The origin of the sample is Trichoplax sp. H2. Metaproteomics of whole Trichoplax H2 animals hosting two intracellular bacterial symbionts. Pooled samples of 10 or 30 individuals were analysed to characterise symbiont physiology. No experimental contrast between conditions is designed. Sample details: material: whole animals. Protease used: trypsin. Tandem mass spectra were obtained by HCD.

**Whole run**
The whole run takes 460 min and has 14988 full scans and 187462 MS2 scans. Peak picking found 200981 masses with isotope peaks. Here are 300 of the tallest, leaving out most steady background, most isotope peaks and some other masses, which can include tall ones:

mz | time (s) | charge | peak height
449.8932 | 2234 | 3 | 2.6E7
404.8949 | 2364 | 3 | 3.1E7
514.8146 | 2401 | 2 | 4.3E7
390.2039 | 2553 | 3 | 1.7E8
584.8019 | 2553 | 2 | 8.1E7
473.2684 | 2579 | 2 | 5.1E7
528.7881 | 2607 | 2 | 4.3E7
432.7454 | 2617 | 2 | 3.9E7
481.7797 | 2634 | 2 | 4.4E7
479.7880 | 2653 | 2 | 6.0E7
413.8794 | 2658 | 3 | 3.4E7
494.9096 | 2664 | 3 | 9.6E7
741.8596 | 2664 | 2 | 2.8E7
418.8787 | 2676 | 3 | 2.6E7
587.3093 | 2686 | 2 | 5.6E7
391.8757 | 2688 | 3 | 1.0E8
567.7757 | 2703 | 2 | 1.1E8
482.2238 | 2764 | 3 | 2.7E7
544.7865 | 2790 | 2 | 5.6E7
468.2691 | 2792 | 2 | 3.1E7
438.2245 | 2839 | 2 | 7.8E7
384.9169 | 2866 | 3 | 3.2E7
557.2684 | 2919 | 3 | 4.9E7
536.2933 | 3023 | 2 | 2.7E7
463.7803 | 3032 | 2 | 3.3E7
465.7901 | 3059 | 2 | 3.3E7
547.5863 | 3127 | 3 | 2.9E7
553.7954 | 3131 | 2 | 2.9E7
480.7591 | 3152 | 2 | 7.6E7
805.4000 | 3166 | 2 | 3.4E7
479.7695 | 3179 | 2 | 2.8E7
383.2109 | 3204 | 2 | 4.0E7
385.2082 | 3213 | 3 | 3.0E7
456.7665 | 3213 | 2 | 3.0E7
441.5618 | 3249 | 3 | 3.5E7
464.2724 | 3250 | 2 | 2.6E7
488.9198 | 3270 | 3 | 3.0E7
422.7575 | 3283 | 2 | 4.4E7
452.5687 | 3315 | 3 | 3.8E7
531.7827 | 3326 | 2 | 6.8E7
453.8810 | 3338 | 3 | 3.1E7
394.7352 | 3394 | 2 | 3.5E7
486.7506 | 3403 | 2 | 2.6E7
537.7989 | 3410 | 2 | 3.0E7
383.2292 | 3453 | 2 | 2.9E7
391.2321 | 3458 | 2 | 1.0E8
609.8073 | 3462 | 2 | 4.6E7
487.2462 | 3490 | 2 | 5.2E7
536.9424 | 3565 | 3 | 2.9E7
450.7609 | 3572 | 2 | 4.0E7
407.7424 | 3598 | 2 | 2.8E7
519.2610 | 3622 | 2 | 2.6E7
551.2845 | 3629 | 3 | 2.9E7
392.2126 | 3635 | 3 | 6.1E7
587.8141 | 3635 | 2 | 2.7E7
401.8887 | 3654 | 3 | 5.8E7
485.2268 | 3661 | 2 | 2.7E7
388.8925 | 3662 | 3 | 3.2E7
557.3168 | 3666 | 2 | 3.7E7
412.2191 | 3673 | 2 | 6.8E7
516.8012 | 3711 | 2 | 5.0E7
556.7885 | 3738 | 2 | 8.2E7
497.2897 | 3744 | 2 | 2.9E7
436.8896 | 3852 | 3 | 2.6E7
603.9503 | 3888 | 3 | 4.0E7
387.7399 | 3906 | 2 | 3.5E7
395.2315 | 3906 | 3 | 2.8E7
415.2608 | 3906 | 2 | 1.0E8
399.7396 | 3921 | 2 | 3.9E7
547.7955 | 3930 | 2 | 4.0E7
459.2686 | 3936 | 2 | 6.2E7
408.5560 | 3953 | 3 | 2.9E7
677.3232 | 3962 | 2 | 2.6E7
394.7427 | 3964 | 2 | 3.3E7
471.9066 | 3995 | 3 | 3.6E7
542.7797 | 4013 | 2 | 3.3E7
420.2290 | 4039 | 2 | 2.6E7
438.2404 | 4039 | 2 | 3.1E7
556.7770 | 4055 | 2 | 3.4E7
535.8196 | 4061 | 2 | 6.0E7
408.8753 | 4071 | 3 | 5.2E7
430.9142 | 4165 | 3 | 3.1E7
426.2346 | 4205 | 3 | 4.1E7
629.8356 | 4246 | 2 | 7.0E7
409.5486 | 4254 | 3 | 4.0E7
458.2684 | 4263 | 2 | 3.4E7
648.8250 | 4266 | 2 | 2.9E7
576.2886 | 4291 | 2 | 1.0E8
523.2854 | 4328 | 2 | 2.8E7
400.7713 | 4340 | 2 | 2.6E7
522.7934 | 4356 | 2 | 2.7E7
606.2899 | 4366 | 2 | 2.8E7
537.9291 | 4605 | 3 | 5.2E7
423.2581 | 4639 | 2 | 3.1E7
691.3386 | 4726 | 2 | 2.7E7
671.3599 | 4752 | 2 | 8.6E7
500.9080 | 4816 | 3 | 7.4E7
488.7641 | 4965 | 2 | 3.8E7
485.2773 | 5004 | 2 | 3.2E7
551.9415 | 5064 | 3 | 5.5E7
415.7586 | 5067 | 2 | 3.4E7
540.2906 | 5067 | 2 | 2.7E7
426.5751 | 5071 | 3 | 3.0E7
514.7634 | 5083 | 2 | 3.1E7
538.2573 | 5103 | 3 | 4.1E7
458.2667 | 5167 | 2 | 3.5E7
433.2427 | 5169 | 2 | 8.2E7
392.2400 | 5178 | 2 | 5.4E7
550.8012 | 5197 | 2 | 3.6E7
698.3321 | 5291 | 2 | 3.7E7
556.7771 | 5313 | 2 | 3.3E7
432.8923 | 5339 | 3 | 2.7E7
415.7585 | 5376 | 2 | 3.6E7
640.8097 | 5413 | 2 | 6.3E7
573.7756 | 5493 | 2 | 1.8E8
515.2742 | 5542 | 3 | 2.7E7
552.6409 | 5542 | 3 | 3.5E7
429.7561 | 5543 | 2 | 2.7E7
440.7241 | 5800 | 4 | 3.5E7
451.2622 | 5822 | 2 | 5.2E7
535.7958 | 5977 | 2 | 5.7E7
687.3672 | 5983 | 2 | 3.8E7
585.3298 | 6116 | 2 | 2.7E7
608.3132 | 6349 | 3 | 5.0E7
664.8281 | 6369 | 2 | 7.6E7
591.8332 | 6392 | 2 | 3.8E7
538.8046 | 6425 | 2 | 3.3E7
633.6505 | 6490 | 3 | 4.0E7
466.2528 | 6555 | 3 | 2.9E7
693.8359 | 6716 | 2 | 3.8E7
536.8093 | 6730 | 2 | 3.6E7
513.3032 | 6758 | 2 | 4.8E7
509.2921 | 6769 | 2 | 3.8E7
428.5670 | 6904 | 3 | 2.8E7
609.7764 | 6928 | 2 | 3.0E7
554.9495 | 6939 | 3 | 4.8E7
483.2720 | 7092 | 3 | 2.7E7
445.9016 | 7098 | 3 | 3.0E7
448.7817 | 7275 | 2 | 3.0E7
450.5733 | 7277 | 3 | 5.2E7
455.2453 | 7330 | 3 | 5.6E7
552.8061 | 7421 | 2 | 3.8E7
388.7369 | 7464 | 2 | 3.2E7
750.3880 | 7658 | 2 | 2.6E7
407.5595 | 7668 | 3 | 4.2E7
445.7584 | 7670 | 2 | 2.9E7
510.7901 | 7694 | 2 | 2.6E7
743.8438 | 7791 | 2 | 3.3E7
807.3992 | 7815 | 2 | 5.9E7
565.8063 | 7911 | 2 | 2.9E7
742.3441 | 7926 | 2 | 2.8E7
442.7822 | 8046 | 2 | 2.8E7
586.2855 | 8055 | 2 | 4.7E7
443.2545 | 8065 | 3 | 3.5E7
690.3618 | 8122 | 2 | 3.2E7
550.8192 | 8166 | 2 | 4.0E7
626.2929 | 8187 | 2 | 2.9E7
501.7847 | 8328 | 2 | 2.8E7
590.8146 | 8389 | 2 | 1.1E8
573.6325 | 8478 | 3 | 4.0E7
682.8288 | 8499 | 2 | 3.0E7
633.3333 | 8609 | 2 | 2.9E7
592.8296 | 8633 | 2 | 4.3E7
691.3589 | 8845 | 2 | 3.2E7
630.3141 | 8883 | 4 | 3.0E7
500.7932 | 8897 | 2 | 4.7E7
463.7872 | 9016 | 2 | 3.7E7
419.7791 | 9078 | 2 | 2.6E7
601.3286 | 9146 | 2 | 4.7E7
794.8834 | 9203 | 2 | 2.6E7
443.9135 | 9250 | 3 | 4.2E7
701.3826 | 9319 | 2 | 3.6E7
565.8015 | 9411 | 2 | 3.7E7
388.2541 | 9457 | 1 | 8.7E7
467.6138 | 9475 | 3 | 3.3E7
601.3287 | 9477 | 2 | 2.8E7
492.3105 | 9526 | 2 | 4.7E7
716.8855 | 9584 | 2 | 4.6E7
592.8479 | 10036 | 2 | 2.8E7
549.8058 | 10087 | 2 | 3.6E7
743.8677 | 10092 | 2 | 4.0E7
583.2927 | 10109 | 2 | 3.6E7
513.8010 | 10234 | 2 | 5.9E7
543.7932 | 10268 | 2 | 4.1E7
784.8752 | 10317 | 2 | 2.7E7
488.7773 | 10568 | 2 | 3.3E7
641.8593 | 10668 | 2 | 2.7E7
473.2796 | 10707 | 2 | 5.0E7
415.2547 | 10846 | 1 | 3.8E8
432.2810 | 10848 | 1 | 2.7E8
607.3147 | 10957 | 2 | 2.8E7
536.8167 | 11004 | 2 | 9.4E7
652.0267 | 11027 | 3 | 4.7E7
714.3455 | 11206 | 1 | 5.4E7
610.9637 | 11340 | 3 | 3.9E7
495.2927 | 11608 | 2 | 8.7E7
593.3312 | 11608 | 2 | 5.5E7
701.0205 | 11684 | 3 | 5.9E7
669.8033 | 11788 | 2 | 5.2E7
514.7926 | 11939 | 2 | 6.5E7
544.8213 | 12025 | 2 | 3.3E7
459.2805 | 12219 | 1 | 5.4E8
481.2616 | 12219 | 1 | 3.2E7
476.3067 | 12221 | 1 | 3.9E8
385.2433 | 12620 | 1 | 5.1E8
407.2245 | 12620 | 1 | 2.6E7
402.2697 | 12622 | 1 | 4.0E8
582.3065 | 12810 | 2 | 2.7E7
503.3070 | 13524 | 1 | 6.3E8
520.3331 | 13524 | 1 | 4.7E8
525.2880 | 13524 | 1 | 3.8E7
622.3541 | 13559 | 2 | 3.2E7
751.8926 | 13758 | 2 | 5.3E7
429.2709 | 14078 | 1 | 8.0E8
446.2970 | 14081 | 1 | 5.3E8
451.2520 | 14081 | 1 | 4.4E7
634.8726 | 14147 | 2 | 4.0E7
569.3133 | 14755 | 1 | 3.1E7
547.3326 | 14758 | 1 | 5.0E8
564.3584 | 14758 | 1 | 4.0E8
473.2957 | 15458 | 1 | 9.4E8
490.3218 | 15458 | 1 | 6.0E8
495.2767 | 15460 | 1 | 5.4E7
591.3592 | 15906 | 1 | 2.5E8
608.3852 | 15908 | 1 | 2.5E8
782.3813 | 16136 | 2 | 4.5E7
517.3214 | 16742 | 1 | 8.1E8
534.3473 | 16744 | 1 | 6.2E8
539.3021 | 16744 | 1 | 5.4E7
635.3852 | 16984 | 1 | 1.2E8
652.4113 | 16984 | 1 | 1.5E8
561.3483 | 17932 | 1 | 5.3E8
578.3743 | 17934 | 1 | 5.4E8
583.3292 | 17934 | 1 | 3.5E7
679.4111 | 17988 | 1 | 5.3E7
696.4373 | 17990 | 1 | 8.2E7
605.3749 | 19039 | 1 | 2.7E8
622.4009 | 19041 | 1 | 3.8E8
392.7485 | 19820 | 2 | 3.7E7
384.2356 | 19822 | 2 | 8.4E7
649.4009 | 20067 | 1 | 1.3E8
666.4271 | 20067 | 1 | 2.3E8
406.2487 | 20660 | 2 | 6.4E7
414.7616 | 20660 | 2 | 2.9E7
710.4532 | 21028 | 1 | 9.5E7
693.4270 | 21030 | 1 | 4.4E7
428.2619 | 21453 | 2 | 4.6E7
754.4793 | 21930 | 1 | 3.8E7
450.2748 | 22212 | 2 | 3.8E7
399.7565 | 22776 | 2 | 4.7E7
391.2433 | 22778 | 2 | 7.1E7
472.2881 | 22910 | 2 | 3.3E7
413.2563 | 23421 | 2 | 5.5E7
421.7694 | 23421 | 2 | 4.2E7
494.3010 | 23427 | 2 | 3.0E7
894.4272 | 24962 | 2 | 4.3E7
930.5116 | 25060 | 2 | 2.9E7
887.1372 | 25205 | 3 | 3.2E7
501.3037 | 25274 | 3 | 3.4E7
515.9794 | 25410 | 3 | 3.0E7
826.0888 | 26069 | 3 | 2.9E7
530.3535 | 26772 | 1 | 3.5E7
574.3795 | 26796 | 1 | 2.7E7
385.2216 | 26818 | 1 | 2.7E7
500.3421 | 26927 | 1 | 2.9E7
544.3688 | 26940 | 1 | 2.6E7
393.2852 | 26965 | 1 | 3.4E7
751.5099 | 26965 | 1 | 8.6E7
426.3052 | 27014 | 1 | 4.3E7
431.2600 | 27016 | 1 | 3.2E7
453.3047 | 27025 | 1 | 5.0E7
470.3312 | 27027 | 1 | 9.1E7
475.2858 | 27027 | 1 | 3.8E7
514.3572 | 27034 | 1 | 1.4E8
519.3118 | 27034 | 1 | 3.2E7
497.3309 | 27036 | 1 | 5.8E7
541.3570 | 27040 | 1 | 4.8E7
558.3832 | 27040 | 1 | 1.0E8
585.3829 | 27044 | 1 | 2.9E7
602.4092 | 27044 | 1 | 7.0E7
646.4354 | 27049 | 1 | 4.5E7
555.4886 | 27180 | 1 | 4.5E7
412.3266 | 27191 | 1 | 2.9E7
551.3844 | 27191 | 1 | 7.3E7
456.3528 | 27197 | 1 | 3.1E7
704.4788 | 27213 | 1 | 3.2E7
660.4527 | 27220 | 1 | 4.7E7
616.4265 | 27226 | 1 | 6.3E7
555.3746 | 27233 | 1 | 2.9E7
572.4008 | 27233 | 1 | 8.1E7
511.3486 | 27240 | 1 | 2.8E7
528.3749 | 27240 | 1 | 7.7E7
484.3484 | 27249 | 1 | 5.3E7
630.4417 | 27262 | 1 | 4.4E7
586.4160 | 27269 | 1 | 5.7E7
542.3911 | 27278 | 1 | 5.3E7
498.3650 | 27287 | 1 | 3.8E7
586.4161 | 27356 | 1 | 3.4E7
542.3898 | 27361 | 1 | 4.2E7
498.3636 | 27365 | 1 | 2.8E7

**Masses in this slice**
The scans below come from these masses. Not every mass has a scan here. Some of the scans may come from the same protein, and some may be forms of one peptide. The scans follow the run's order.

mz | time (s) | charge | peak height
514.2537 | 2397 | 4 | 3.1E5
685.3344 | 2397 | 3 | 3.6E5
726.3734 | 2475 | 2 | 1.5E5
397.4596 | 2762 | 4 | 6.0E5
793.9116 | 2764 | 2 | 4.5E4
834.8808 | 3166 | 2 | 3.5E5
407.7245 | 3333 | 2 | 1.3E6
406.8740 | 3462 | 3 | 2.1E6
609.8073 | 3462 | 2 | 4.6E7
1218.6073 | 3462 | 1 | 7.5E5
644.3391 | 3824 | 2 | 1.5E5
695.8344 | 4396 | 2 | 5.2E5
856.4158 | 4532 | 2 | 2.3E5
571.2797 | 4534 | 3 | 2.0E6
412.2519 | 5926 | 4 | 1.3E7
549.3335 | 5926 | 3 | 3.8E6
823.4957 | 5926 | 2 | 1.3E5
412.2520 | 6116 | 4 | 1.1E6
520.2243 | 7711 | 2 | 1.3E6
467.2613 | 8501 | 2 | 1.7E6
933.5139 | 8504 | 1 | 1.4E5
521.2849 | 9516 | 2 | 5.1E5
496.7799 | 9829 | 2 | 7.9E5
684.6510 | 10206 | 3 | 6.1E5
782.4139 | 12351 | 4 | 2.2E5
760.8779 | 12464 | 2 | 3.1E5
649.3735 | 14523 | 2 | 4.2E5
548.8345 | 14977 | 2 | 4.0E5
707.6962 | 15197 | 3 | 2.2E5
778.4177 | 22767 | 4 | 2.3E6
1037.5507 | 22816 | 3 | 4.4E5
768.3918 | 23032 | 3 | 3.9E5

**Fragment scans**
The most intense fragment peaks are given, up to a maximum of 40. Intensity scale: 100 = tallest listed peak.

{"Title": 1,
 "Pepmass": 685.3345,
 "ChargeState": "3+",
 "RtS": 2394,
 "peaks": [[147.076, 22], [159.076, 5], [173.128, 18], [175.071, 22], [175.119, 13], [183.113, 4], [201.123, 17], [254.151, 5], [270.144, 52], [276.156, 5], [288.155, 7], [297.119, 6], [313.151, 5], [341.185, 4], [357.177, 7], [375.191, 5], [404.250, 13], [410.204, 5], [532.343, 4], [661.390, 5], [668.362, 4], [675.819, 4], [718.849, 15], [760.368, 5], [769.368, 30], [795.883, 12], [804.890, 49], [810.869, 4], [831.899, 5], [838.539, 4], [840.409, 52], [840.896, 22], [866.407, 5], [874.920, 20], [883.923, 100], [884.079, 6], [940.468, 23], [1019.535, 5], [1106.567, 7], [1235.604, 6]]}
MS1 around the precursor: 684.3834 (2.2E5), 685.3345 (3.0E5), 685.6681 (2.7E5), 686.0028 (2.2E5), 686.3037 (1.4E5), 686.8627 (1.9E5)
Annotation:
ion	m/z
y16^2	883.92
y15^2	840.41
b3-H2O	270.14
y14^2	804.89
y13^2	769.37
y17^2	940.47
a2	147.08
b2	175.07
y16-H2O^2	874.92
int SL-CO	173.13
int SL	201.12
y12^2	718.85
y3	404.25
y14-H2O^2	795.88
b3	288.16
b4-H2O	357.18
y9	1106.57
y10	1235.60
b4	375.19
y5	661.39
y13-H2O^2	760.37
y2	276.16
y15-NH3^2	831.90
int SA	159.08
y8	1019.54
int SL-H2O	183.11
y4	532.34
Call: SSLSAATSNESTQEEKKEK (99%)
From: C2 domain-containing protein (TRIADDRAFT_60419, B3S861, Trichoplax adhaerens)

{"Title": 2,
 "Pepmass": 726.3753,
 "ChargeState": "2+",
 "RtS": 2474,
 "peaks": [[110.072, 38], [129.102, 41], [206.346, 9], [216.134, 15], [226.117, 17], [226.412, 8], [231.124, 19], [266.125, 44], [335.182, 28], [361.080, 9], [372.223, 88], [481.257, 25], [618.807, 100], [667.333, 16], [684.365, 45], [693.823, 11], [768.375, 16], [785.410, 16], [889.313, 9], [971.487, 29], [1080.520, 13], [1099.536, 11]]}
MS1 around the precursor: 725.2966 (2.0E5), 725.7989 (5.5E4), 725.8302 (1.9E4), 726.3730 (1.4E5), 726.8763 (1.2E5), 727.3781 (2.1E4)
Annotation:
ion	m/z
y6	684.37
imm H	110.07
y6-NH3	667.33
b7	768.38
Call: KGRHDSSDLSPPR (30%); anything else (70%)
From: BUD13 homolog (TRIADDRAFT_28663, B3S472, Trichoplax adhaerens), if the peptide is right

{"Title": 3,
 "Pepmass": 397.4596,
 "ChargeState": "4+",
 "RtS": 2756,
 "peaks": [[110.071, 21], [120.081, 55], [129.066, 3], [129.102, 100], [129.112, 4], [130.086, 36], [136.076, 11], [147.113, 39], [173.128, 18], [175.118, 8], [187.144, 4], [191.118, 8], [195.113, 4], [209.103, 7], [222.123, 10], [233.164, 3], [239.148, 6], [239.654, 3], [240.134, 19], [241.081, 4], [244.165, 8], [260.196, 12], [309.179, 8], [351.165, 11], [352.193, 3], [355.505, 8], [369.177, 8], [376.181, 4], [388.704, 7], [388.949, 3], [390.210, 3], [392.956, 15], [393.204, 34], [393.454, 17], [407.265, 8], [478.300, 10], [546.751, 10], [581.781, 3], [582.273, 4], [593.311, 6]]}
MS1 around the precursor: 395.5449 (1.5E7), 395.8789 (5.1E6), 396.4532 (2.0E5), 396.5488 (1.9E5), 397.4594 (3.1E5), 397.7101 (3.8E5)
Annotation:
ion	m/z
y1-H2O	129.10
b2-H2O^2	120.08
y1	147.11
y1-NH3	130.09
parent-NH3^4	393.20
imm H	110.07
b2-NH3	240.13
parent-NH3^4 13C	393.45
parent-H2O^4	392.96
y2	260.20
y4	478.30
b9-NH3^2	546.75
b3-NH3	369.18
y3	407.27
int AH	209.10
b2-H2O	239.15
b10-NH3^2	582.27
b10-H2O^2	581.78
y4^2	239.65
Call: QKEEEEKAHAFLK (90%)
From: glycerol-3-phosphate dehydrogenase (TRIADDRAFT_64277, B3S890, Trichoplax adhaerens)

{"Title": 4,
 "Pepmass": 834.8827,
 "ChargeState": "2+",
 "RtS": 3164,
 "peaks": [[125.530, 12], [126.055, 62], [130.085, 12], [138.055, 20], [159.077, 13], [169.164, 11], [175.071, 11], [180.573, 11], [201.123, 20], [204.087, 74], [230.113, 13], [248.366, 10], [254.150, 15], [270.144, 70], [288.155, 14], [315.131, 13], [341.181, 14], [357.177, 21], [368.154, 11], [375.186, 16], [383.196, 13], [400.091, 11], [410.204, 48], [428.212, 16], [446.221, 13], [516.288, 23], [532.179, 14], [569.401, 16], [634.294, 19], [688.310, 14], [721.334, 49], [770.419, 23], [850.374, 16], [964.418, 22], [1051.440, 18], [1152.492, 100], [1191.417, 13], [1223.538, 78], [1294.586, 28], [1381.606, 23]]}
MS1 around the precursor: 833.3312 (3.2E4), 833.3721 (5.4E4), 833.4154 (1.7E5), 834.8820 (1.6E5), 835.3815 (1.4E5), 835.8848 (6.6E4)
Against scan 1, this peptide measures about 385.23 Da lighter. Recurring here: that scan's b2, b3 and b4. Shifted by that mass: that scan's y8 to 634.29 (y5 here), y9 to 721.33 (y6 here), y10 to 850.37 (y7 here).
Annotation:
ion	m/z
y10	1152.49
y11	1223.54
b3-H2O	270.14
y6	721.33
y12	1294.59
y13	1381.61
y8	964.42
b4-H2O	357.18
int SL	201.12
y5	634.29
y9	1051.44
b5-H2O	428.21
y7	850.37
b4	375.19
b3	288.16
int TQ	230.11
b5	446.22
int SA	159.08
y1-NH3	130.09
b2	175.07
Call: SSLSAATSNESTQEEK (99%)
From: C2 domain-containing protein (TRIADDRAFT_60419, B3S861, Trichoplax adhaerens)

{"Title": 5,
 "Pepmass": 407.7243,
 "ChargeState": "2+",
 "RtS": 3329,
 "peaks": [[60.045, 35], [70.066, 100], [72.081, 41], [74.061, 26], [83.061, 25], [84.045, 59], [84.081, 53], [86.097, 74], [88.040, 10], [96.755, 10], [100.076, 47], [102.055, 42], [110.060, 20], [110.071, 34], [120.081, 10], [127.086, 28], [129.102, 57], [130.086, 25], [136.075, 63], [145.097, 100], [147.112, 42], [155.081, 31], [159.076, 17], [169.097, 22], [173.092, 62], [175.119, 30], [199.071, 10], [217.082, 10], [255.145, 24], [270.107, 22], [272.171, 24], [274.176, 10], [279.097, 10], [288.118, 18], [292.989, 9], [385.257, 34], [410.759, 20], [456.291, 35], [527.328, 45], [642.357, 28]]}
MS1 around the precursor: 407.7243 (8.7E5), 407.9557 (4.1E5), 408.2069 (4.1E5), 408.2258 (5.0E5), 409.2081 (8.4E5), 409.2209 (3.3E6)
Annotation:
ion	m/z
a2	145.10
imm P	70.07
imm L/I	86.10
b2	173.09
y5	527.33
y4	456.29
y3	385.26
b2-H2O	155.08
y1	175.12
y6	642.36
imm T	74.06
y2-NH3	255.15
y2	272.17
b3-H2O	270.11
b3	288.12
int TD	217.08
imm D	88.04
int TD-H2O	199.07
Call: ATDAALPR (99%)
From: glycerol-3-phosphate dehydrogenase (TRIADDRAFT_64277, B3S890, Trichoplax adhaerens)

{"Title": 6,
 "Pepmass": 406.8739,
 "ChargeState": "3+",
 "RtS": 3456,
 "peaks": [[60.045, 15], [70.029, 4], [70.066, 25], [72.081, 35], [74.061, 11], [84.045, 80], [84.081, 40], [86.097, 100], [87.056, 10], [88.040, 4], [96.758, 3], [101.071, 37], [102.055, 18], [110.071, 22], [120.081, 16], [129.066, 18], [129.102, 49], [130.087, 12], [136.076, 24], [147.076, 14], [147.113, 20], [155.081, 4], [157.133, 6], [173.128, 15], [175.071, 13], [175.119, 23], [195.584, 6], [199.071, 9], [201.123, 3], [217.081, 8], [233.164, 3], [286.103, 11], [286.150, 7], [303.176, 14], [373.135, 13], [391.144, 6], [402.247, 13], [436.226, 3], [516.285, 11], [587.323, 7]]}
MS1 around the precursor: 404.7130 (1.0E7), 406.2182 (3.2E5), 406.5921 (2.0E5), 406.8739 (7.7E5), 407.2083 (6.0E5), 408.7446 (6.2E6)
Annotation:
ion	m/z
imm L/I	86.10
imm E-H2O	84.05
imm Q	101.07
imm V	72.08
y1	175.12
imm E	102.06
a1	60.05
a2	147.08
y2	303.18
b2	175.07
y3	402.25
b4-H2O	373.14
y4	516.29
b3-H2O	286.10
imm N	87.06
y5	587.32
y2-NH3	286.15
b4	391.14
Call: SSESLQANVQR (99%)
From: 60S ribosomal protein L13 (TRIADDRAFT_37040, B3RIP5, Trichoplax adhaerens)

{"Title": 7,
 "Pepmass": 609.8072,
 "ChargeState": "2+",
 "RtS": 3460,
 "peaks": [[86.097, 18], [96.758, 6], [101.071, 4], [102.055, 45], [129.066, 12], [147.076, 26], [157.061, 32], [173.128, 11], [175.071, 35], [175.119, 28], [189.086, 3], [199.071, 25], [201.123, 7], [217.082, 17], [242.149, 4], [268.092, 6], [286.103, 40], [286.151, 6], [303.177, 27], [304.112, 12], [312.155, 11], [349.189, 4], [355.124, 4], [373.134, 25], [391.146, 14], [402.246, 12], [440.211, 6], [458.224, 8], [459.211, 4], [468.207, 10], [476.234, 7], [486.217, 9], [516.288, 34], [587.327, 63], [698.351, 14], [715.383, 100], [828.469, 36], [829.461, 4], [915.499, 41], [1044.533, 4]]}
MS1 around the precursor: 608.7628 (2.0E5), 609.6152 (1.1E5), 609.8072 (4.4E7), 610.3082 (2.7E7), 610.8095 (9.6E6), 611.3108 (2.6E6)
The same neutral mass as scan 6, at another charge and at about the same time. Shared peaks include scan 6's b2, b4, y1, y2, y3, y4 and y5.
Annotation:
ion	m/z
y6	715.38
y5	587.33
imm E	102.06
y8	915.50
b3-H2O	286.10
y7	828.47
b2	175.07
y4	516.29
b2-H2O	157.06
y1	175.12
y2	303.18
a2	147.08
b4-H2O	373.13
int SE-H2O	199.07
imm L/I	86.10
int SE	217.08
b4	391.15
y6-NH3	698.35
b3	304.11
y3	402.25
int SL-CO	173.13
b5-H2O	486.22
int ESLQ	458.22
int SL	201.12
y2-NH3	286.15
imm Q	101.07
y9	1044.53
int LQ	242.15
int SE-CO	189.09
Call: SSESLQANVQR (99%)
From: 60S ribosomal protein L13 (TRIADDRAFT_37040, B3RIP5, Trichoplax adhaerens)

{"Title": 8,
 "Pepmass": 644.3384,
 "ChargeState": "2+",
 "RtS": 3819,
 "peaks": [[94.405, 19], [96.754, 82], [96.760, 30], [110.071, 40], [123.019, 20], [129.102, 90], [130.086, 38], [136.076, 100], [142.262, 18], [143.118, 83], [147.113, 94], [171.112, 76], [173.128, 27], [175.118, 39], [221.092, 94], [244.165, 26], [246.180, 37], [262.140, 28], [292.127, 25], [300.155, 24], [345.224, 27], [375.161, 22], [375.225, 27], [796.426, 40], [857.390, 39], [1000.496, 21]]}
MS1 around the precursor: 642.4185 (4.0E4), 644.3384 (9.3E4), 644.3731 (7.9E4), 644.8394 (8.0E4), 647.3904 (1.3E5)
Annotation:
ion	m/z
imm Y	136.08
y1	147.11
b2	221.09
y1-H2O	129.10
int VA-CO	143.12
int VA	171.11
y7	796.43
imm H	110.07
y1-NH3	130.09
y2	246.18
y3	375.23
b3	292.13
b4-H2O	375.16
Call: YGATVANHVEVK (95%)
From: glycerol-3-phosphate dehydrogenase (TRIADDRAFT_64277, B3S890, Trichoplax adhaerens)

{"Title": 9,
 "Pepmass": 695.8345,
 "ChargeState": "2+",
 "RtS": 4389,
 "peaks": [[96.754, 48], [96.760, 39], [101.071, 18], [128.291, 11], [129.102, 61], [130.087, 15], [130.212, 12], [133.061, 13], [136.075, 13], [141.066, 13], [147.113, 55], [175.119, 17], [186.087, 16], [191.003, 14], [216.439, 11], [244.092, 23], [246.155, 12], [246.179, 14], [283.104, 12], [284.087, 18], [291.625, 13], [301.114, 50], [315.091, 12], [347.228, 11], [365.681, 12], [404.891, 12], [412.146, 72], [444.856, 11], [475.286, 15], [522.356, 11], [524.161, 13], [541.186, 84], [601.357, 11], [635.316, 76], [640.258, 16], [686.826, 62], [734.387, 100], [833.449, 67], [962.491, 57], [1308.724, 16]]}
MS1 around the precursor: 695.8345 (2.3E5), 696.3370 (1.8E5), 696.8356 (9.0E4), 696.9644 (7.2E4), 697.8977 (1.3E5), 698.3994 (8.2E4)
Annotation:
ion	m/z
y7	734.39
b5-NH3	541.19
y6	635.32
b4-NH3	412.15
y8	833.45
parent-H2O^2	686.83
y1-H2O	129.10
y9	962.49
y1	147.11
b3	301.11
int DQ	244.09
b3-NH3	284.09
a1	101.07
b2	186.09
b6-NH3	640.26
y5	475.29
y1-NH3	130.09
y2	246.18
b3-H2O	283.10
y3	347.23
Call: QGDQEVVC[+57.0215]GATVK (99%)
From: glycerol-3-phosphate dehydrogenase (TRIADDRAFT_64277, B3S890, Trichoplax adhaerens)

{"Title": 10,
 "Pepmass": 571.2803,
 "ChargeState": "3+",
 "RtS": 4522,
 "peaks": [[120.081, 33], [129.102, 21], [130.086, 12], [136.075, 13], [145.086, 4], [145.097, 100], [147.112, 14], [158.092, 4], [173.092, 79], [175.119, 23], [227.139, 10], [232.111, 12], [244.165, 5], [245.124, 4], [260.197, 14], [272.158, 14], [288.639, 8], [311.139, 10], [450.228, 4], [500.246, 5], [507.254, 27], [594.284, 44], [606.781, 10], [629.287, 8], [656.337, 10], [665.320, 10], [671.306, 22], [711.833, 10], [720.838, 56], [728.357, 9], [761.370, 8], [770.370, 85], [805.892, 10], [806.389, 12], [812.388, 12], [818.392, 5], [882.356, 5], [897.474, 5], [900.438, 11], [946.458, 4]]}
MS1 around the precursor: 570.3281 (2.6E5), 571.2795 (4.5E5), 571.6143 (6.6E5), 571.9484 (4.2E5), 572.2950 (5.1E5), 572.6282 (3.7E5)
Annotation:
ion	m/z
a2	145.10
y14^2	770.37
b2	173.09
y13^2	720.84
y6	594.28
imm F	120.08
y5	507.25
y1	175.12
y12^2	671.31
b3	272.16
y8	812.39
y15^2 13C	806.39
b8	900.44
y13-H2O^2	711.83
y15^2	805.89
y7	665.32
y11^2	606.78
y6-H2O^2	288.64
y14-H2O^2	761.37
a3	244.17
y1-NH3	158.09
y2-NH3	245.12
y4	450.23
Call: TAVVEREDFASGTSSR (99%)
From: glycerol-3-phosphate dehydrogenase (TRIADDRAFT_64277, B3S890, Trichoplax adhaerens)

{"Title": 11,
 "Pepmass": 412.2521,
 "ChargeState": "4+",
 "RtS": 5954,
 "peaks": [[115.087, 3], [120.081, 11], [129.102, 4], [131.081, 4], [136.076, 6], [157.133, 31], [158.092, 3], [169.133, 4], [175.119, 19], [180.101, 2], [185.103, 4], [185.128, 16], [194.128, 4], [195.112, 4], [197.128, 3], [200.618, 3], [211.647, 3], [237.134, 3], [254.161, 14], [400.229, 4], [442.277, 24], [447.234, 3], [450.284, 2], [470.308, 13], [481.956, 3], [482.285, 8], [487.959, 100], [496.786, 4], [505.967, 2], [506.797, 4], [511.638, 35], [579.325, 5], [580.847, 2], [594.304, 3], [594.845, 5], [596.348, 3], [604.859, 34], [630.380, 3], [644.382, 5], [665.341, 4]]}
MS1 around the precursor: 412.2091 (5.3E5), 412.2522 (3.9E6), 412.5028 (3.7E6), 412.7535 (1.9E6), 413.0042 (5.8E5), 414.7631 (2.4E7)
Annotation:
ion	m/z
y13^3	487.96
y14^3	511.64
y11^2	604.86
a2	157.13
y8^2	442.28
y1	175.12
b2	185.13
int PR	254.16
y4	470.31
int PRPVE	579.33
int PV-CO	169.13
y9^2	506.80
int PV	197.13
y1-NH3	158.09
y11-NH3^2	596.35
int PRPV	450.28
Call: IAPRPVEGSLRPVVR (99%)
From: 60S ribosomal protein L13 (TRIADDRAFT_37040, B3RIP5, Trichoplax adhaerens)

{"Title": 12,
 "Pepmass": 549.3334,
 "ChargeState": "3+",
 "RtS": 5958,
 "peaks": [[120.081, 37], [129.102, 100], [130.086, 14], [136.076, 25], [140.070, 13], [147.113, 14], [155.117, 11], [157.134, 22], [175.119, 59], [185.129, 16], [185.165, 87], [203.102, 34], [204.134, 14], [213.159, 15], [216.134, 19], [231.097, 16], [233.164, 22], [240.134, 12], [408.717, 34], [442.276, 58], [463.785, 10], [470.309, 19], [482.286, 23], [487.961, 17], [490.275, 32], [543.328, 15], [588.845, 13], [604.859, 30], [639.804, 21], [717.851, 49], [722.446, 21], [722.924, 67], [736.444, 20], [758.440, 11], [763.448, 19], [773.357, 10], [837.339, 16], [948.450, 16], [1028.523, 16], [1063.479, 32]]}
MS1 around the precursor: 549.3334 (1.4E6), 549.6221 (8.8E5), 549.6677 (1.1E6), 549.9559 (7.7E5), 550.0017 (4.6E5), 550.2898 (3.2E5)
Same neutral mass as scan 11, at another charge and at about the same time. Shared peaks include scan 11's b2, y1, y4, y8^2, y11^2 and y13^3.
Annotation:
ion	m/z
y13-NH3^2	722.92
y1	175.12
y8^2	442.28
y11^2	604.86
a2	157.13
b14^2	736.44
b7	763.45
y4	470.31
y13^3	487.96
b2	185.13
parent-H2O^3	543.33
b11^2	588.85
y14-NH3^2	758.44
Call: IAPRPVEGSLRPVVR (90%)
From: 60S ribosomal protein L13 (TRIADDRAFT_37040, B3RIP5, Trichoplax adhaerens)

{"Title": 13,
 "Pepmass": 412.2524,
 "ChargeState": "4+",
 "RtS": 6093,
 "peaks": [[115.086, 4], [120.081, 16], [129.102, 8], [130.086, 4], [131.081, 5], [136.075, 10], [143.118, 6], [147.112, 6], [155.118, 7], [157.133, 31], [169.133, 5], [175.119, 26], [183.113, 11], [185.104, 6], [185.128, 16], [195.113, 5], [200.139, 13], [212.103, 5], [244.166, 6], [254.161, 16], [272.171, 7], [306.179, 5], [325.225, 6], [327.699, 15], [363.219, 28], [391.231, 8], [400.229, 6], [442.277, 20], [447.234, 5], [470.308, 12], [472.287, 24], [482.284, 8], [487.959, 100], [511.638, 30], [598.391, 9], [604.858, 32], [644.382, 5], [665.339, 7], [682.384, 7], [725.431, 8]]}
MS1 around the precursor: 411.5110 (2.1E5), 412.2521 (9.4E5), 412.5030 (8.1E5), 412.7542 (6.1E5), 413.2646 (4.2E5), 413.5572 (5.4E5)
The same precursor as scan 11, but 2 min later. The peaks in common include scan 11's b2, y1, y4, y8^2, y11^2, y13^3 and y14^3.
Annotation:
ion	m/z
y13^3	487.96
y11^2	604.86
a2	157.13
y14^3	511.64
y1	175.12
y8^2	442.28
int PR	254.16
b2	185.13
y4	470.31
Call: IAPRPVEGSLRPVVR (90%)
From: 60S ribosomal protein L13 (TRIADDRAFT_37040, B3RIP5, Trichoplax adhaerens)

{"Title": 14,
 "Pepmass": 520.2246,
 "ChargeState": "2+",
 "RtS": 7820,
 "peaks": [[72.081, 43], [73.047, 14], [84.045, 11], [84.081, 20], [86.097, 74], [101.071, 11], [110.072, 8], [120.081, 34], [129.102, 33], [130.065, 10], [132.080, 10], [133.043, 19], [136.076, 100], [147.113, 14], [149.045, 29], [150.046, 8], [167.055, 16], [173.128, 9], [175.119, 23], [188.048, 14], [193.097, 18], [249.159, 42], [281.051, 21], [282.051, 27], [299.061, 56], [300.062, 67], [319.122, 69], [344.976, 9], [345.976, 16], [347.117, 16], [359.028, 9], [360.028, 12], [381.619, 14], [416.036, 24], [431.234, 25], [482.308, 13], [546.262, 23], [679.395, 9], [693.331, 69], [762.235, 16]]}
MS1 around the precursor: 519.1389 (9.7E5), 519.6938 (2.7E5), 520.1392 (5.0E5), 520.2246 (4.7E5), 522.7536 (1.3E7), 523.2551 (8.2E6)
Annotation:
ion	m/z
y6	693.33
a2	319.12
imm F	120.08
y4	431.23
y1	175.12
y5	546.26
a1	133.04
b2	347.12
imm Q	101.07
imm Q-NH3	84.05
Call: C[+57.0215]WFDQAGR (99%)
From: 60S ribosomal protein L13 (TRIADDRAFT_37040, B3RIP5, Trichoplax adhaerens)

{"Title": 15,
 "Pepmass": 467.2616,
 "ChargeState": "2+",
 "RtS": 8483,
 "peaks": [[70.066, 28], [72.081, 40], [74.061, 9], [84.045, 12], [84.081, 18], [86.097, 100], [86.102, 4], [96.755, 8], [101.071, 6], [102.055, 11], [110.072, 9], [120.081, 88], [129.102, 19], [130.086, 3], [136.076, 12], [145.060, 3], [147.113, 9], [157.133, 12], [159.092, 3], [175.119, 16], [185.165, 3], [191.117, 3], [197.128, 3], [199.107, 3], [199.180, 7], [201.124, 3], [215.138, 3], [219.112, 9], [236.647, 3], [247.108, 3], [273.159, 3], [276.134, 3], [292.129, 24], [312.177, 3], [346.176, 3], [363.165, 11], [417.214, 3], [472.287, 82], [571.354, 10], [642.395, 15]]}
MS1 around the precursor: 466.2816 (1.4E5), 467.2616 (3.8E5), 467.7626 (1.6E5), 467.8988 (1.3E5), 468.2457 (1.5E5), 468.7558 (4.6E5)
Annotation:
ion	m/z
imm L/I	86.10
imm F	120.08
y4	472.29
imm V	72.08
imm P	70.07
b3	292.13
y1	175.12
y6	642.40
b4	363.17
y5	571.35
int FA	219.11
int IS	201.12
int VP	197.13
int GFA	276.13
b2	145.06
y4^2	236.65
int FA-CO	191.12
Call: SGFAVPISR (99%)
From: glycerol-3-phosphate dehydrogenase (TRIADDRAFT_64277, B3S890, Trichoplax adhaerens)

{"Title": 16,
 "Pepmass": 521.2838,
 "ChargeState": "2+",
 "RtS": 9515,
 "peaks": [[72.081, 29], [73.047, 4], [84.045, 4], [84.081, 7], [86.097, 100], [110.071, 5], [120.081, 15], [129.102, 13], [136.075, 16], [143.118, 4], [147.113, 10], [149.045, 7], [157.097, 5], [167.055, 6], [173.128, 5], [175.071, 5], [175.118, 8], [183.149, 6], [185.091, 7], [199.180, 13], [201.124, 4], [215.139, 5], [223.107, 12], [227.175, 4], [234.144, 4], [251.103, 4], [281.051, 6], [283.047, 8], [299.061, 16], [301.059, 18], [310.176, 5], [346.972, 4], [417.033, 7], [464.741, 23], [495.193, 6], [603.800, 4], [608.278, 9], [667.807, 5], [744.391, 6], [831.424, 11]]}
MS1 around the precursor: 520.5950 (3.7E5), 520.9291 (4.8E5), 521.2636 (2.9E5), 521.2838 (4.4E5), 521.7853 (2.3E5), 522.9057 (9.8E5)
Annotation:
ion	m/z
imm L/I	86.10
y8^2	464.74
imm Y	136.08
imm F	120.08
y1-H2O	129.10
int SY-CO	223.11
y7	831.42
y1	147.11
int PS	185.09
imm K-NH3	84.08
a2	183.15
y6	744.39
int PS-CO	157.10
int SS	175.07
int LS-CO	173.13
y2	234.14
int LS	201.12
int SY	251.10
Call: LPSSYFLSK (99%)
From: glycerol-3-phosphate dehydrogenase (TRIADDRAFT_64277, B3S890, Trichoplax adhaerens)

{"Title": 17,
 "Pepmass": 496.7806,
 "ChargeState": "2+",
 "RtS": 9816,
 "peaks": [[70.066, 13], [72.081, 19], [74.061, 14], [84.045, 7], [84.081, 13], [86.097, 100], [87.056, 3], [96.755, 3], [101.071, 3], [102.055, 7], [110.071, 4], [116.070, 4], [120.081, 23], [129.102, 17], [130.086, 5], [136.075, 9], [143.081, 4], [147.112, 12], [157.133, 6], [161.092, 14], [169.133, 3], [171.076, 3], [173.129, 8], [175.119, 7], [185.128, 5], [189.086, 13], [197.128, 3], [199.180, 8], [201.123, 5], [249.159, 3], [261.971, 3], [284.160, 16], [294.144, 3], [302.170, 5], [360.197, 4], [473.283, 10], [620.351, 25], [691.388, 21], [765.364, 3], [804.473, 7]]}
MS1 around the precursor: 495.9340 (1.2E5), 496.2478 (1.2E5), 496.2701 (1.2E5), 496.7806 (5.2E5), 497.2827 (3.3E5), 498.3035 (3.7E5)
Annotation:
ion	m/z
imm L/I	86.10
y5	620.35
imm F	120.08
y6	691.39
b3-H2O	284.16
a2	161.09
a1	74.06
b2	189.09
y4	473.28
int SL-CO	173.13
y7	804.47
y1	175.12
int LA-CO	157.13
int LA	185.13
b3	302.17
int SL	201.12
y3	360.20
b2-H2O	171.08
imm N	87.06
Call: TSLAFLNAR (99%)
From: glycerol-3-phosphate dehydrogenase (TRIADDRAFT_64277, B3S890, Trichoplax adhaerens)

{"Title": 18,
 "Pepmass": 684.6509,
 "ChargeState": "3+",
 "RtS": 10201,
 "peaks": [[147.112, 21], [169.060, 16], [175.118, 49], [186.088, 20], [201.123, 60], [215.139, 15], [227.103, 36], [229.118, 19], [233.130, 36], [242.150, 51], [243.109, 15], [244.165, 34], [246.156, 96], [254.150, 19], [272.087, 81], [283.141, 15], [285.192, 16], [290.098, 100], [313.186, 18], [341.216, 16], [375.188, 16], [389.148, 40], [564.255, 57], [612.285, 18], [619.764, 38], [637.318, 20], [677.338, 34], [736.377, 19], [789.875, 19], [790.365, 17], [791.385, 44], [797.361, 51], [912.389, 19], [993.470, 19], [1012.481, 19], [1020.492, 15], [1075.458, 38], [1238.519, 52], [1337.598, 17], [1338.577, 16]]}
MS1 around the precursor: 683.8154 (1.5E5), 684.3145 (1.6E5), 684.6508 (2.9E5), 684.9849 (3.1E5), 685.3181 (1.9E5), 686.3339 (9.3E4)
Annotation:
ion	m/z
b3	290.10
y2	246.16
b3-H2O	272.09
int DL-CO	201.12
y10	1238.52
y7	797.36
int LAG	242.15
y1	175.12
y9	1075.46
y10^2	619.76
int GQ	186.09
y14^2	789.88
int DL	229.12
y8	912.39
y5	612.29
int LAGA	313.19
y11	1337.60
int GAIV	341.22
Call: SSDLAGAIVYYDGQHNDAR (99%)
From: glycerol-3-phosphate dehydrogenase (TRIADDRAFT_64277, B3S890, Trichoplax adhaerens)

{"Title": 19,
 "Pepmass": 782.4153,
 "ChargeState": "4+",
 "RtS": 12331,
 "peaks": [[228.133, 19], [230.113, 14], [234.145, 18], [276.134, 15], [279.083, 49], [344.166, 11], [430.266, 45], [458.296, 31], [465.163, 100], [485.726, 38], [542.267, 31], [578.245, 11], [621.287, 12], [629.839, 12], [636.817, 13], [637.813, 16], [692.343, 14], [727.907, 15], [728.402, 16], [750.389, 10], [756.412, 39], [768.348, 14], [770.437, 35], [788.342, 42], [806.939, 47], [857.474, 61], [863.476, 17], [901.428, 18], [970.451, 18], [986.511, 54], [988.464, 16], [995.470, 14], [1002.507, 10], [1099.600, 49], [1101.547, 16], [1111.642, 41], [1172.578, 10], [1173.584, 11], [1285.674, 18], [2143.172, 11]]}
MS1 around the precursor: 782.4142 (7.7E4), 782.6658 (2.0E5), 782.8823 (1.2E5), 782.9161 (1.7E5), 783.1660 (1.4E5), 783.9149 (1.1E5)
Annotation:
ion	m/z
y15^2	806.94
y4	430.27
b8	788.34
y10	1111.64
y14^2	756.41
b10-H2O^2	485.73
y7-NH3	770.44
b11-H2O^2	542.27
int VQ	228.13
b10-H2O	970.45
y2	234.15
b9	901.43
y16^2	863.48
b10	988.46
b11	1101.55
y13^2 13C	728.40
y13^2	727.91
int TQ	230.11
b14-H2O^2	692.34
y11^2	629.84
b12 13C	1173.58
int PVM[+15.9949]	344.17
y29^4	750.39
b12	1172.58
Call: KGDSEAAELSLATQLTGPVM[+15.9949]PVQQTKPVSK (90%)
From: 60S ribosomal protein L13 (TRIADDRAFT_37040, B3RIP5, Trichoplax adhaerens)

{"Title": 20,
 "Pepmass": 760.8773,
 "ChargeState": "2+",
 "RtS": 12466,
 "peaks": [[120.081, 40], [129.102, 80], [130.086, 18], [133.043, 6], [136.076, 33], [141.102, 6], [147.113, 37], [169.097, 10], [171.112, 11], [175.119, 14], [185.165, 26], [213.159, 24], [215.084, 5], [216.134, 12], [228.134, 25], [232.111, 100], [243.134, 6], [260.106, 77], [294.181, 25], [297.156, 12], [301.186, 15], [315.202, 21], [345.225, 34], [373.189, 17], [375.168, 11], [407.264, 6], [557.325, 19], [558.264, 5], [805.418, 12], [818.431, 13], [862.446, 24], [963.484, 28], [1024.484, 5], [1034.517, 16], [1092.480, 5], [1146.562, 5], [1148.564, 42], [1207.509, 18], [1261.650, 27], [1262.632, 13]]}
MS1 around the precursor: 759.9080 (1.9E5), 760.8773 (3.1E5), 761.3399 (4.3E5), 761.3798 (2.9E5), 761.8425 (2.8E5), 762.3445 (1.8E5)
Annotation:
ion	m/z
a2	232.11
b2	260.11
y11	1148.56
imm F	120.08
y3	345.23
y9	963.48
y12	1261.65
int VI-CO	185.17
int IN	228.13
y8	862.45
int VI	213.16
b3	373.19
y10	1034.52
y1	175.12
y7	805.42
int GI	171.11
a1	133.04
b5	558.26
Call: C[+57.0215]VINATGPFTDGIR (99%)
From: glycerol-3-phosphate dehydrogenase (TRIADDRAFT_64277, B3S890, Trichoplax adhaerens)

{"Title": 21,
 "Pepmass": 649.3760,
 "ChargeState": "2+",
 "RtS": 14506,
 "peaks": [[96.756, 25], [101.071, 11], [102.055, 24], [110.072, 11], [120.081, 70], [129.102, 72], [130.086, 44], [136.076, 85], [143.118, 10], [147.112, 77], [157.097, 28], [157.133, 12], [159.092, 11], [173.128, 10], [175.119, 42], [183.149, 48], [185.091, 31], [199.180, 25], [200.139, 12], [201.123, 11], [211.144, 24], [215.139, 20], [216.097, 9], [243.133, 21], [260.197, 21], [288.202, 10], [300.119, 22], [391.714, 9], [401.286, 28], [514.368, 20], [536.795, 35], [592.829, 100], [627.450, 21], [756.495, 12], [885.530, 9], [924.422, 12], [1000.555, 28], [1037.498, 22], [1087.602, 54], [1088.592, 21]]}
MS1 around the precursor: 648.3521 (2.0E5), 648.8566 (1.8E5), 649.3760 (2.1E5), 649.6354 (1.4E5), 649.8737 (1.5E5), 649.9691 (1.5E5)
Annotation:
ion	m/z
y10^2	592.83
y9	1087.60
a2	183.15
y1	175.12
y8	1000.56
y3	401.29
b2	211.14
imm E	102.06
int PSD	300.12
y5	627.45
y4	514.37
y6	756.50
y2	288.20
y7	885.53
Call: IPSDEELILLR (90%)
From: C2 domain-containing protein (TRIADDRAFT_60419, B3S861, Trichoplax adhaerens)

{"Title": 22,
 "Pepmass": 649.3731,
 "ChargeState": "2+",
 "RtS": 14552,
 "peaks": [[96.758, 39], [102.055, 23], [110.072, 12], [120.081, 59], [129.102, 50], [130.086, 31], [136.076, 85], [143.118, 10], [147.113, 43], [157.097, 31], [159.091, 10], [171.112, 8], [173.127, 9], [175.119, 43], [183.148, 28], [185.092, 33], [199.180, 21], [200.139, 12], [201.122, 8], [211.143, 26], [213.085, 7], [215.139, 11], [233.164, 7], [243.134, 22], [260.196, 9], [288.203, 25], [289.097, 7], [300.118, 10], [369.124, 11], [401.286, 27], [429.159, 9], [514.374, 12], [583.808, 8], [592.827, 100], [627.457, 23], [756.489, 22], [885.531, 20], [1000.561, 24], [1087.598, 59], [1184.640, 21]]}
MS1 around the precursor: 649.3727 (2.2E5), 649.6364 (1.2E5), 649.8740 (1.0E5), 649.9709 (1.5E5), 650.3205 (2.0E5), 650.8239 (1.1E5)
Same precursor as scan 21. Recurring here: scan 21's y3, y4, y5, y6, y7, y8, y9 and y10^2.
Annotation:
ion	m/z
y10^2	592.83
y9	1087.60
y1	175.12
int PS	185.09
int PS-CO	157.10
a2	183.15
y3	401.29
b2	211.14
y2	288.20
y8	1000.56
imm E	102.06
y5	627.46
y6	756.49
int EL	243.13
y10	1184.64
y7	885.53
y4	514.37
int EL-CO	215.14
int PSD	300.12
int PSDE	429.16
Call: IPSDEELILLR (99%)
From: C2 domain-containing protein (TRIADDRAFT_60419, B3S861, Trichoplax adhaerens)

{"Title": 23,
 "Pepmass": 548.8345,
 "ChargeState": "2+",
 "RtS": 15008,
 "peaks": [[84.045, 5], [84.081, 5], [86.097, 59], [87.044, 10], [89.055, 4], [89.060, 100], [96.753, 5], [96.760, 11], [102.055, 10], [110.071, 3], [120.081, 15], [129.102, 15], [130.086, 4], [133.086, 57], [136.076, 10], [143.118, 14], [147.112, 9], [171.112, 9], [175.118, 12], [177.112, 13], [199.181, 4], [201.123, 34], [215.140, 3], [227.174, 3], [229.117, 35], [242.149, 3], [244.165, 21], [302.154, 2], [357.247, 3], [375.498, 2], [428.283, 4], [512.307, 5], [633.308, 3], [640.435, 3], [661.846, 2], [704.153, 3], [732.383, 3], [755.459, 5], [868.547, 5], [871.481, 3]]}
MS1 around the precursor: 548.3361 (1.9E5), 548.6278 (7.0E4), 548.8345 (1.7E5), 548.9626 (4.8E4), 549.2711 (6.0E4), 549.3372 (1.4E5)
Annotation:
ion	m/z
imm L/I	86.10
b2	229.12
a2	201.12
y2	244.17
y1-H2O	129.10
imm E	102.06
y1	147.11
imm K-NH3	84.08
y7	755.46
y8	868.55
imm E-H2O	84.05
y4	428.28
y1-NH3	130.09
y6	640.44
y3	357.25
Call: VELDVLALPK (99%)
From: C2 domain-containing protein (TRIADDRAFT_60419, B3S861, Trichoplax adhaerens)

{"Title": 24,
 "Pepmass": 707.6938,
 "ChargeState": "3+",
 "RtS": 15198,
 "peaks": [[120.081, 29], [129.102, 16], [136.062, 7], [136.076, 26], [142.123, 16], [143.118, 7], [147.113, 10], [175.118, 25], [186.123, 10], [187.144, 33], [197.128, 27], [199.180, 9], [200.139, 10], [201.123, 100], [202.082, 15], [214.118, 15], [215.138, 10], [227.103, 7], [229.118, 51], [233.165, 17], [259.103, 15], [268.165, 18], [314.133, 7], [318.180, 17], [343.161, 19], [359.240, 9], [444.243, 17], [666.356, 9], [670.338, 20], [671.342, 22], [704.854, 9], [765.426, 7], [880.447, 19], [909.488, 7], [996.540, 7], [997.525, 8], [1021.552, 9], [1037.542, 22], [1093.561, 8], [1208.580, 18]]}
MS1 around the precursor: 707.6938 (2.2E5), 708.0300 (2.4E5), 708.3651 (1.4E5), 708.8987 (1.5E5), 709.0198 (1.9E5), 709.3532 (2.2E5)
Annotation:
ion	m/z
a2	201.12
b2	229.12
imm Y	136.08
y1	175.12
y7	880.45
int LDN	343.16
y10	1208.58
int GSN	259.10
y5	666.36
y12^2	704.85
y9	1093.56
y6	765.43
Call: DLIGSNISLDNVDVEAYKR (90%)
From: glycerol-3-phosphate dehydrogenase (TRIADDRAFT_64277, B3S890, Trichoplax adhaerens)
Probably mixed in: LFGVNVIPEPEAK [z=2] - y1 147.11, b3 318.18, y4 444.24, y6 670.34, y9 996.54

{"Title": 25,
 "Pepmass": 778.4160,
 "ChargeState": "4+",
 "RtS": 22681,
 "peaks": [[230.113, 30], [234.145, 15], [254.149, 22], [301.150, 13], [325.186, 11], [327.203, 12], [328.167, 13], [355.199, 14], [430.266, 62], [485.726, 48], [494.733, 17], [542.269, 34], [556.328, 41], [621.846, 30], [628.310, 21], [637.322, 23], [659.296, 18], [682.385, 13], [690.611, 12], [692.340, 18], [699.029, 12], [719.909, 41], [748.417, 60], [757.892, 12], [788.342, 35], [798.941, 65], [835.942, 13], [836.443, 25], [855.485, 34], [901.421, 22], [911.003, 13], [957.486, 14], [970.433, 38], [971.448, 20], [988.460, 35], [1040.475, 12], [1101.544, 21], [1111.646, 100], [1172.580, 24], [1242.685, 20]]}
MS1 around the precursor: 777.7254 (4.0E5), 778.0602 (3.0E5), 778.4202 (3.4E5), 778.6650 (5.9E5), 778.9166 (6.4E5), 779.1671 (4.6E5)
Against scan 19, this peptide measures about 16.00 Da lighter. Shared peaks include scan 19's b8, b9, b10, b11, b12, y2, y4 and y10. Moved by the same mass, divided by the ion's charge: that scan's y11^2 to 621.85, y13^2 to 719.91, y14^2 to 748.42, y15^2 to 798.94, y16^2 to 855.49.
Annotation:
ion	m/z
y10	1111.65
y15^2	798.94
y4	430.27
y14^2	748.42
b10-H2O^2	485.73
y13^2	719.91
y10^2	556.33
b8	788.34
b10	988.46
b11-H2O^2	542.27
y16^2	855.49
y11^2	621.85
int TQ	230.11
b12	1172.58
b13^2	637.32
int GPV	254.15
b9	901.42
b11	1101.54
b13-H2O^2	628.31
y11	1242.69
b14-H2O^2	692.34
b7	659.30
b10^2	494.73
y2	234.15
int TGPV	355.20
y17-NH3^2	911.00
int PVM	328.17
b3	301.15
int PVQQTK	682.39
int TKP	327.20
b15^2	757.89
int PVQ	325.19
Call: KGDSEAAELSLATQLTGPVMPVQQTKPVSK (99%)
From: 60S ribosomal protein L13 (TRIADDRAFT_37040, B3RIP5, Trichoplax adhaerens)

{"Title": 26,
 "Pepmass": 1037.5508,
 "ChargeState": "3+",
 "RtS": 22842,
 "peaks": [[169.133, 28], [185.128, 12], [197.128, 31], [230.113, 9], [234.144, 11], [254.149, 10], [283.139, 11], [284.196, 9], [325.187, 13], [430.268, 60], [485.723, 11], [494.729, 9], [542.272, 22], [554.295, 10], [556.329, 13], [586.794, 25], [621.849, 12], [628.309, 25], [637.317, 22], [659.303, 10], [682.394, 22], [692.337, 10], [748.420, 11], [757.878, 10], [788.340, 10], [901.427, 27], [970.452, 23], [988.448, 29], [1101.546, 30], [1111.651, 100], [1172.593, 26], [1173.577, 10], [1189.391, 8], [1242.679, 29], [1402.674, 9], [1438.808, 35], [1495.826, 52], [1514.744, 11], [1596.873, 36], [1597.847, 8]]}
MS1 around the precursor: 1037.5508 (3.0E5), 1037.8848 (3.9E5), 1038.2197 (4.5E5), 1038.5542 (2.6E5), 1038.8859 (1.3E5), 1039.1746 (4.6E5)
Same neutral mass as scan 25, in a different charge state, but 3 min later. Shared peaks include that scan's b15^2, y2, y4, y10, y10^2, y11, y11^2 and y14^2.
Annotation:
ion	m/z
y10	1111.65
y4	430.27
y14	1495.83
y15	1596.87
y13	1438.81
int PV	197.13
b11	1101.55
y11	1242.68
b10	988.45
int PV-CO	169.13
b9	901.43
b12	1172.59
b13-H2O^2	628.31
b12^2	586.79
b10-H2O	970.45
b11-H2O^2	542.27
b13^2	637.32
y10^2	556.33
int PVQ	325.19
y11^2	621.85
int LA	185.13
y14^2	748.42
b10-H2O^2	485.72
b3-H2O	283.14
y2	234.14
b15	1514.74
b15^2	757.88
int GPV	254.15
b7	659.30
b14-H2O^2	692.34
b8	788.34
int PVQQT	554.30
b10^2	494.73
int TQ	230.11
Call: KGDSEAAELSLATQLTGPVMPVQQTKPVSK (90%)
From: 60S ribosomal protein L13 (TRIADDRAFT_37040, B3RIP5, Trichoplax adhaerens)

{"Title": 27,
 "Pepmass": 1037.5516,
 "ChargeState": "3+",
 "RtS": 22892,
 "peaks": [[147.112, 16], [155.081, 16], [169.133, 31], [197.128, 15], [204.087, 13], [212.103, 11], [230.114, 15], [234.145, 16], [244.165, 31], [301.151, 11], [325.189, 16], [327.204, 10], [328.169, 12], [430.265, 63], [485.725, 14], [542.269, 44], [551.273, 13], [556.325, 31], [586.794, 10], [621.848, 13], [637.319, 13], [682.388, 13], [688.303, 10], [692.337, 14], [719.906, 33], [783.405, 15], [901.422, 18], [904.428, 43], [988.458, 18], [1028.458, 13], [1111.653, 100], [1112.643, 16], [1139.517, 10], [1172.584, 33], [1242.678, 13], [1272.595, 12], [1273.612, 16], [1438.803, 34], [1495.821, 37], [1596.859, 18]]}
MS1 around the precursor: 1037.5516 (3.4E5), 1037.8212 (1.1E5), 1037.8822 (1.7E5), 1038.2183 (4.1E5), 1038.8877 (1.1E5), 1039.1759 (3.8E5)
Same neutral mass as scan 25, in a different charge state, but 4 min later. Shared peaks include scan 25's b13^2, y2, y4, y10, y10^2, y11, y11^2 and y13^2.
Annotation:
ion	m/z
y10	1111.65
y4	430.27
b11-H2O^2	542.27
y14	1495.82
y13	1438.80
y13^2	719.91
b12	1172.58
y10^2	556.33
int PV-CO	169.13
b9	901.42
y15	1596.86
b10	988.46
b13	1273.61
y1	147.11
int GP	155.08
int PVQ	325.19
y2	234.15
int PV	197.13
int TQ	230.11
b14-H2O^2	692.34
b10-H2O^2	485.73
y11	1242.68
y11^2	621.85
b13^2	637.32
int PVQQTK	682.39
b11^2	551.27
int PVM	328.17
b3	301.15
int TQ-H2O	212.10
b12^2	586.79
int TKP	327.20
Call: KGDSEAAELSLATQLTGPVMPVQQTKPVSK (90%)
From: 60S ribosomal protein L13 (TRIADDRAFT_37040, B3RIP5, Trichoplax adhaerens)

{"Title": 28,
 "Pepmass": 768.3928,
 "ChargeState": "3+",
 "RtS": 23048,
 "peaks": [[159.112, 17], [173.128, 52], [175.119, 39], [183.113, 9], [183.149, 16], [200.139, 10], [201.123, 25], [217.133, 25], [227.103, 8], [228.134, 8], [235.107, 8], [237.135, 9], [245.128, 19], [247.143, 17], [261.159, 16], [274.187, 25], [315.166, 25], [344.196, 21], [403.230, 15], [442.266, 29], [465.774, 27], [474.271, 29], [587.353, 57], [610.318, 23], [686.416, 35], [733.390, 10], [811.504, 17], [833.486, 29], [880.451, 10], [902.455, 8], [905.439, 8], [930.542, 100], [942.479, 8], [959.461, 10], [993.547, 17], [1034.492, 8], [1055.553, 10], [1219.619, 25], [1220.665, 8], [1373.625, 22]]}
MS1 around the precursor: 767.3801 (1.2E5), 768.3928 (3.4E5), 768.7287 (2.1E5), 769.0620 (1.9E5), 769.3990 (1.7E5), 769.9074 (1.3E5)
Annotation:
ion	m/z
y8	930.54
y5	587.35
y1	175.12
y6	686.42
b4	442.27
y4	474.27
y7	833.49
y8^2	465.77
int PF-CO	217.13
y2	274.19
b14	1373.63
int PFV	344.20
int PF	245.13
int FV	247.14
b5-H2O^2	261.16
y3	403.23
b2	200.14
b2-NH3	183.11
Call: AKELPAADFGGNSDPFVIAEVR (90%)
From: C2 domain-containing protein (TRIADDRAFT_60419, B3S861, Trichoplax adhaerens)

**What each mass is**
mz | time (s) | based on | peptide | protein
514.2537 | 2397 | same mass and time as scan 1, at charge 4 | SSLSAATSNESTQEEKKEK | C2 domain-containing protein (B3S861)
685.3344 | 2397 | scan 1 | SSLSAATSNESTQEEKKEK | C2 domain-containing protein (B3S861)
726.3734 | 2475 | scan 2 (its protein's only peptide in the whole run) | KGRHDSSDLSPPR (only a guess) | BUD13 homolog (B3S472), if the peptide is right (rests on one peptide)
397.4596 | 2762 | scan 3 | QKEEEEKAHAFLK | glycerol-3-phosphate dehydrogenase (B3S890)
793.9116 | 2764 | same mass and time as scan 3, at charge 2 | QKEEEEKAHAFLK | glycerol-3-phosphate dehydrogenase (B3S890)
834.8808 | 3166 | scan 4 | SSLSAATSNESTQEEK | C2 domain-containing protein (B3S861)
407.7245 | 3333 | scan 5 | ATDAALPR | glycerol-3-phosphate dehydrogenase (B3S890)
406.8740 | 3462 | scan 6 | SSESLQANVQR | 60S ribosomal protein L13 (B3RIP5)
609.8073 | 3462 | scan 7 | SSESLQANVQR | 60S ribosomal protein L13 (B3RIP5)
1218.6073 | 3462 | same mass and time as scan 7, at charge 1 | SSESLQANVQR | 60S ribosomal protein L13 (B3RIP5)
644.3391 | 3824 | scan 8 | YGATVANHVEVK | glycerol-3-phosphate dehydrogenase (B3S890)
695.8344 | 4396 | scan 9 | QGDQEVVC[+57.0215]GATVK | glycerol-3-phosphate dehydrogenase (B3S890)
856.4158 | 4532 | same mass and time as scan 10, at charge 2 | TAVVEREDFASGTSSR | glycerol-3-phosphate dehydrogenase (B3S890)
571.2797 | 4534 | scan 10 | TAVVEREDFASGTSSR | glycerol-3-phosphate dehydrogenase (B3S890)
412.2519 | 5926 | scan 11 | IAPRPVEGSLRPVVR | 60S ribosomal protein L13 (B3RIP5)
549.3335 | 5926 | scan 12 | IAPRPVEGSLRPVVR | 60S ribosomal protein L13 (B3RIP5)
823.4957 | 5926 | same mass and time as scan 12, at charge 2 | IAPRPVEGSLRPVVR | 60S ribosomal protein L13 (B3RIP5)
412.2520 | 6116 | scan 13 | IAPRPVEGSLRPVVR | 60S ribosomal protein L13 (B3RIP5)
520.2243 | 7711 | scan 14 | C[+57.0215]WFDQAGR | 60S ribosomal protein L13 (B3RIP5)
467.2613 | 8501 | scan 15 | SGFAVPISR | glycerol-3-phosphate dehydrogenase (B3S890)
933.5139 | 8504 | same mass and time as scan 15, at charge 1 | SGFAVPISR | glycerol-3-phosphate dehydrogenase (B3S890)
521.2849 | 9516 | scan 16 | LPSSYFLSK | glycerol-3-phosphate dehydrogenase (B3S890)
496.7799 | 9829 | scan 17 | TSLAFLNAR | glycerol-3-phosphate dehydrogenase (B3S890)
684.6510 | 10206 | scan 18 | SSDLAGAIVYYDGQHNDAR | glycerol-3-phosphate dehydrogenase (B3S890)
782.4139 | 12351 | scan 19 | KGDSEAAELSLATQLTGPVM[+15.9949]PVQQTKPVSK | 60S ribosomal protein L13 (B3RIP5)
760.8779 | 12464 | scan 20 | C[+57.0215]VINATGPFTDGIR | glycerol-3-phosphate dehydrogenase (B3S890)
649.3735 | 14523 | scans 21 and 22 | IPSDEELILLR | C2 domain-containing protein (B3S861)
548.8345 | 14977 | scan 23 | VELDVLALPK | C2 domain-containing protein (B3S861)
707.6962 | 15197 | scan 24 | DLIGSNISLDNVDVEAYKR | glycerol-3-phosphate dehydrogenase (B3S890)
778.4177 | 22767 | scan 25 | KGDSEAAELSLATQLTGPVMPVQQTKPVSK | 60S ribosomal protein L13 (B3RIP5)
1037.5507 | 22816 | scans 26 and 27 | KGDSEAAELSLATQLTGPVMPVQQTKPVSK | 60S ribosomal protein L13 (B3RIP5)
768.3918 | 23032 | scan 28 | AKELPAADFGGNSDPFVIAEVR | C2 domain-containing protein (B3S861)

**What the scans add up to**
- Scans 1, 4, 21, 22, 23 and 28: 5 peptides of C2 domain-containing protein (TRIADDRAFT_60419, B3S861, Trichoplax adhaerens). These scans cover residues 40-58, 319-328, 405-426 and 739-749 of its 763 residues.
- Scans 3, 5, 8, 9, 10, 15, 16, 17, 18, 20 and 24: 11 peptides of glycerol-3-phosphate dehydrogenase (TRIADDRAFT_64277, B3S890, Trichoplax adhaerens). These scans cover residues 69-84, 163-171, 183-201, 213-224, 231-243, 257-270, 530-546, 562-574, 583-601 and 683-691 of its 696 residues.
- Scans 6, 7, 11, 12, 13, 14, 19, 25, 26 and 27: 4 peptides of 60S ribosomal protein L13 (TRIADDRAFT_37040, B3RIP5, Trichoplax adhaerens). These scans cover residues 24-31, 46-60, 106-116 and 136-165 of its 211 residues.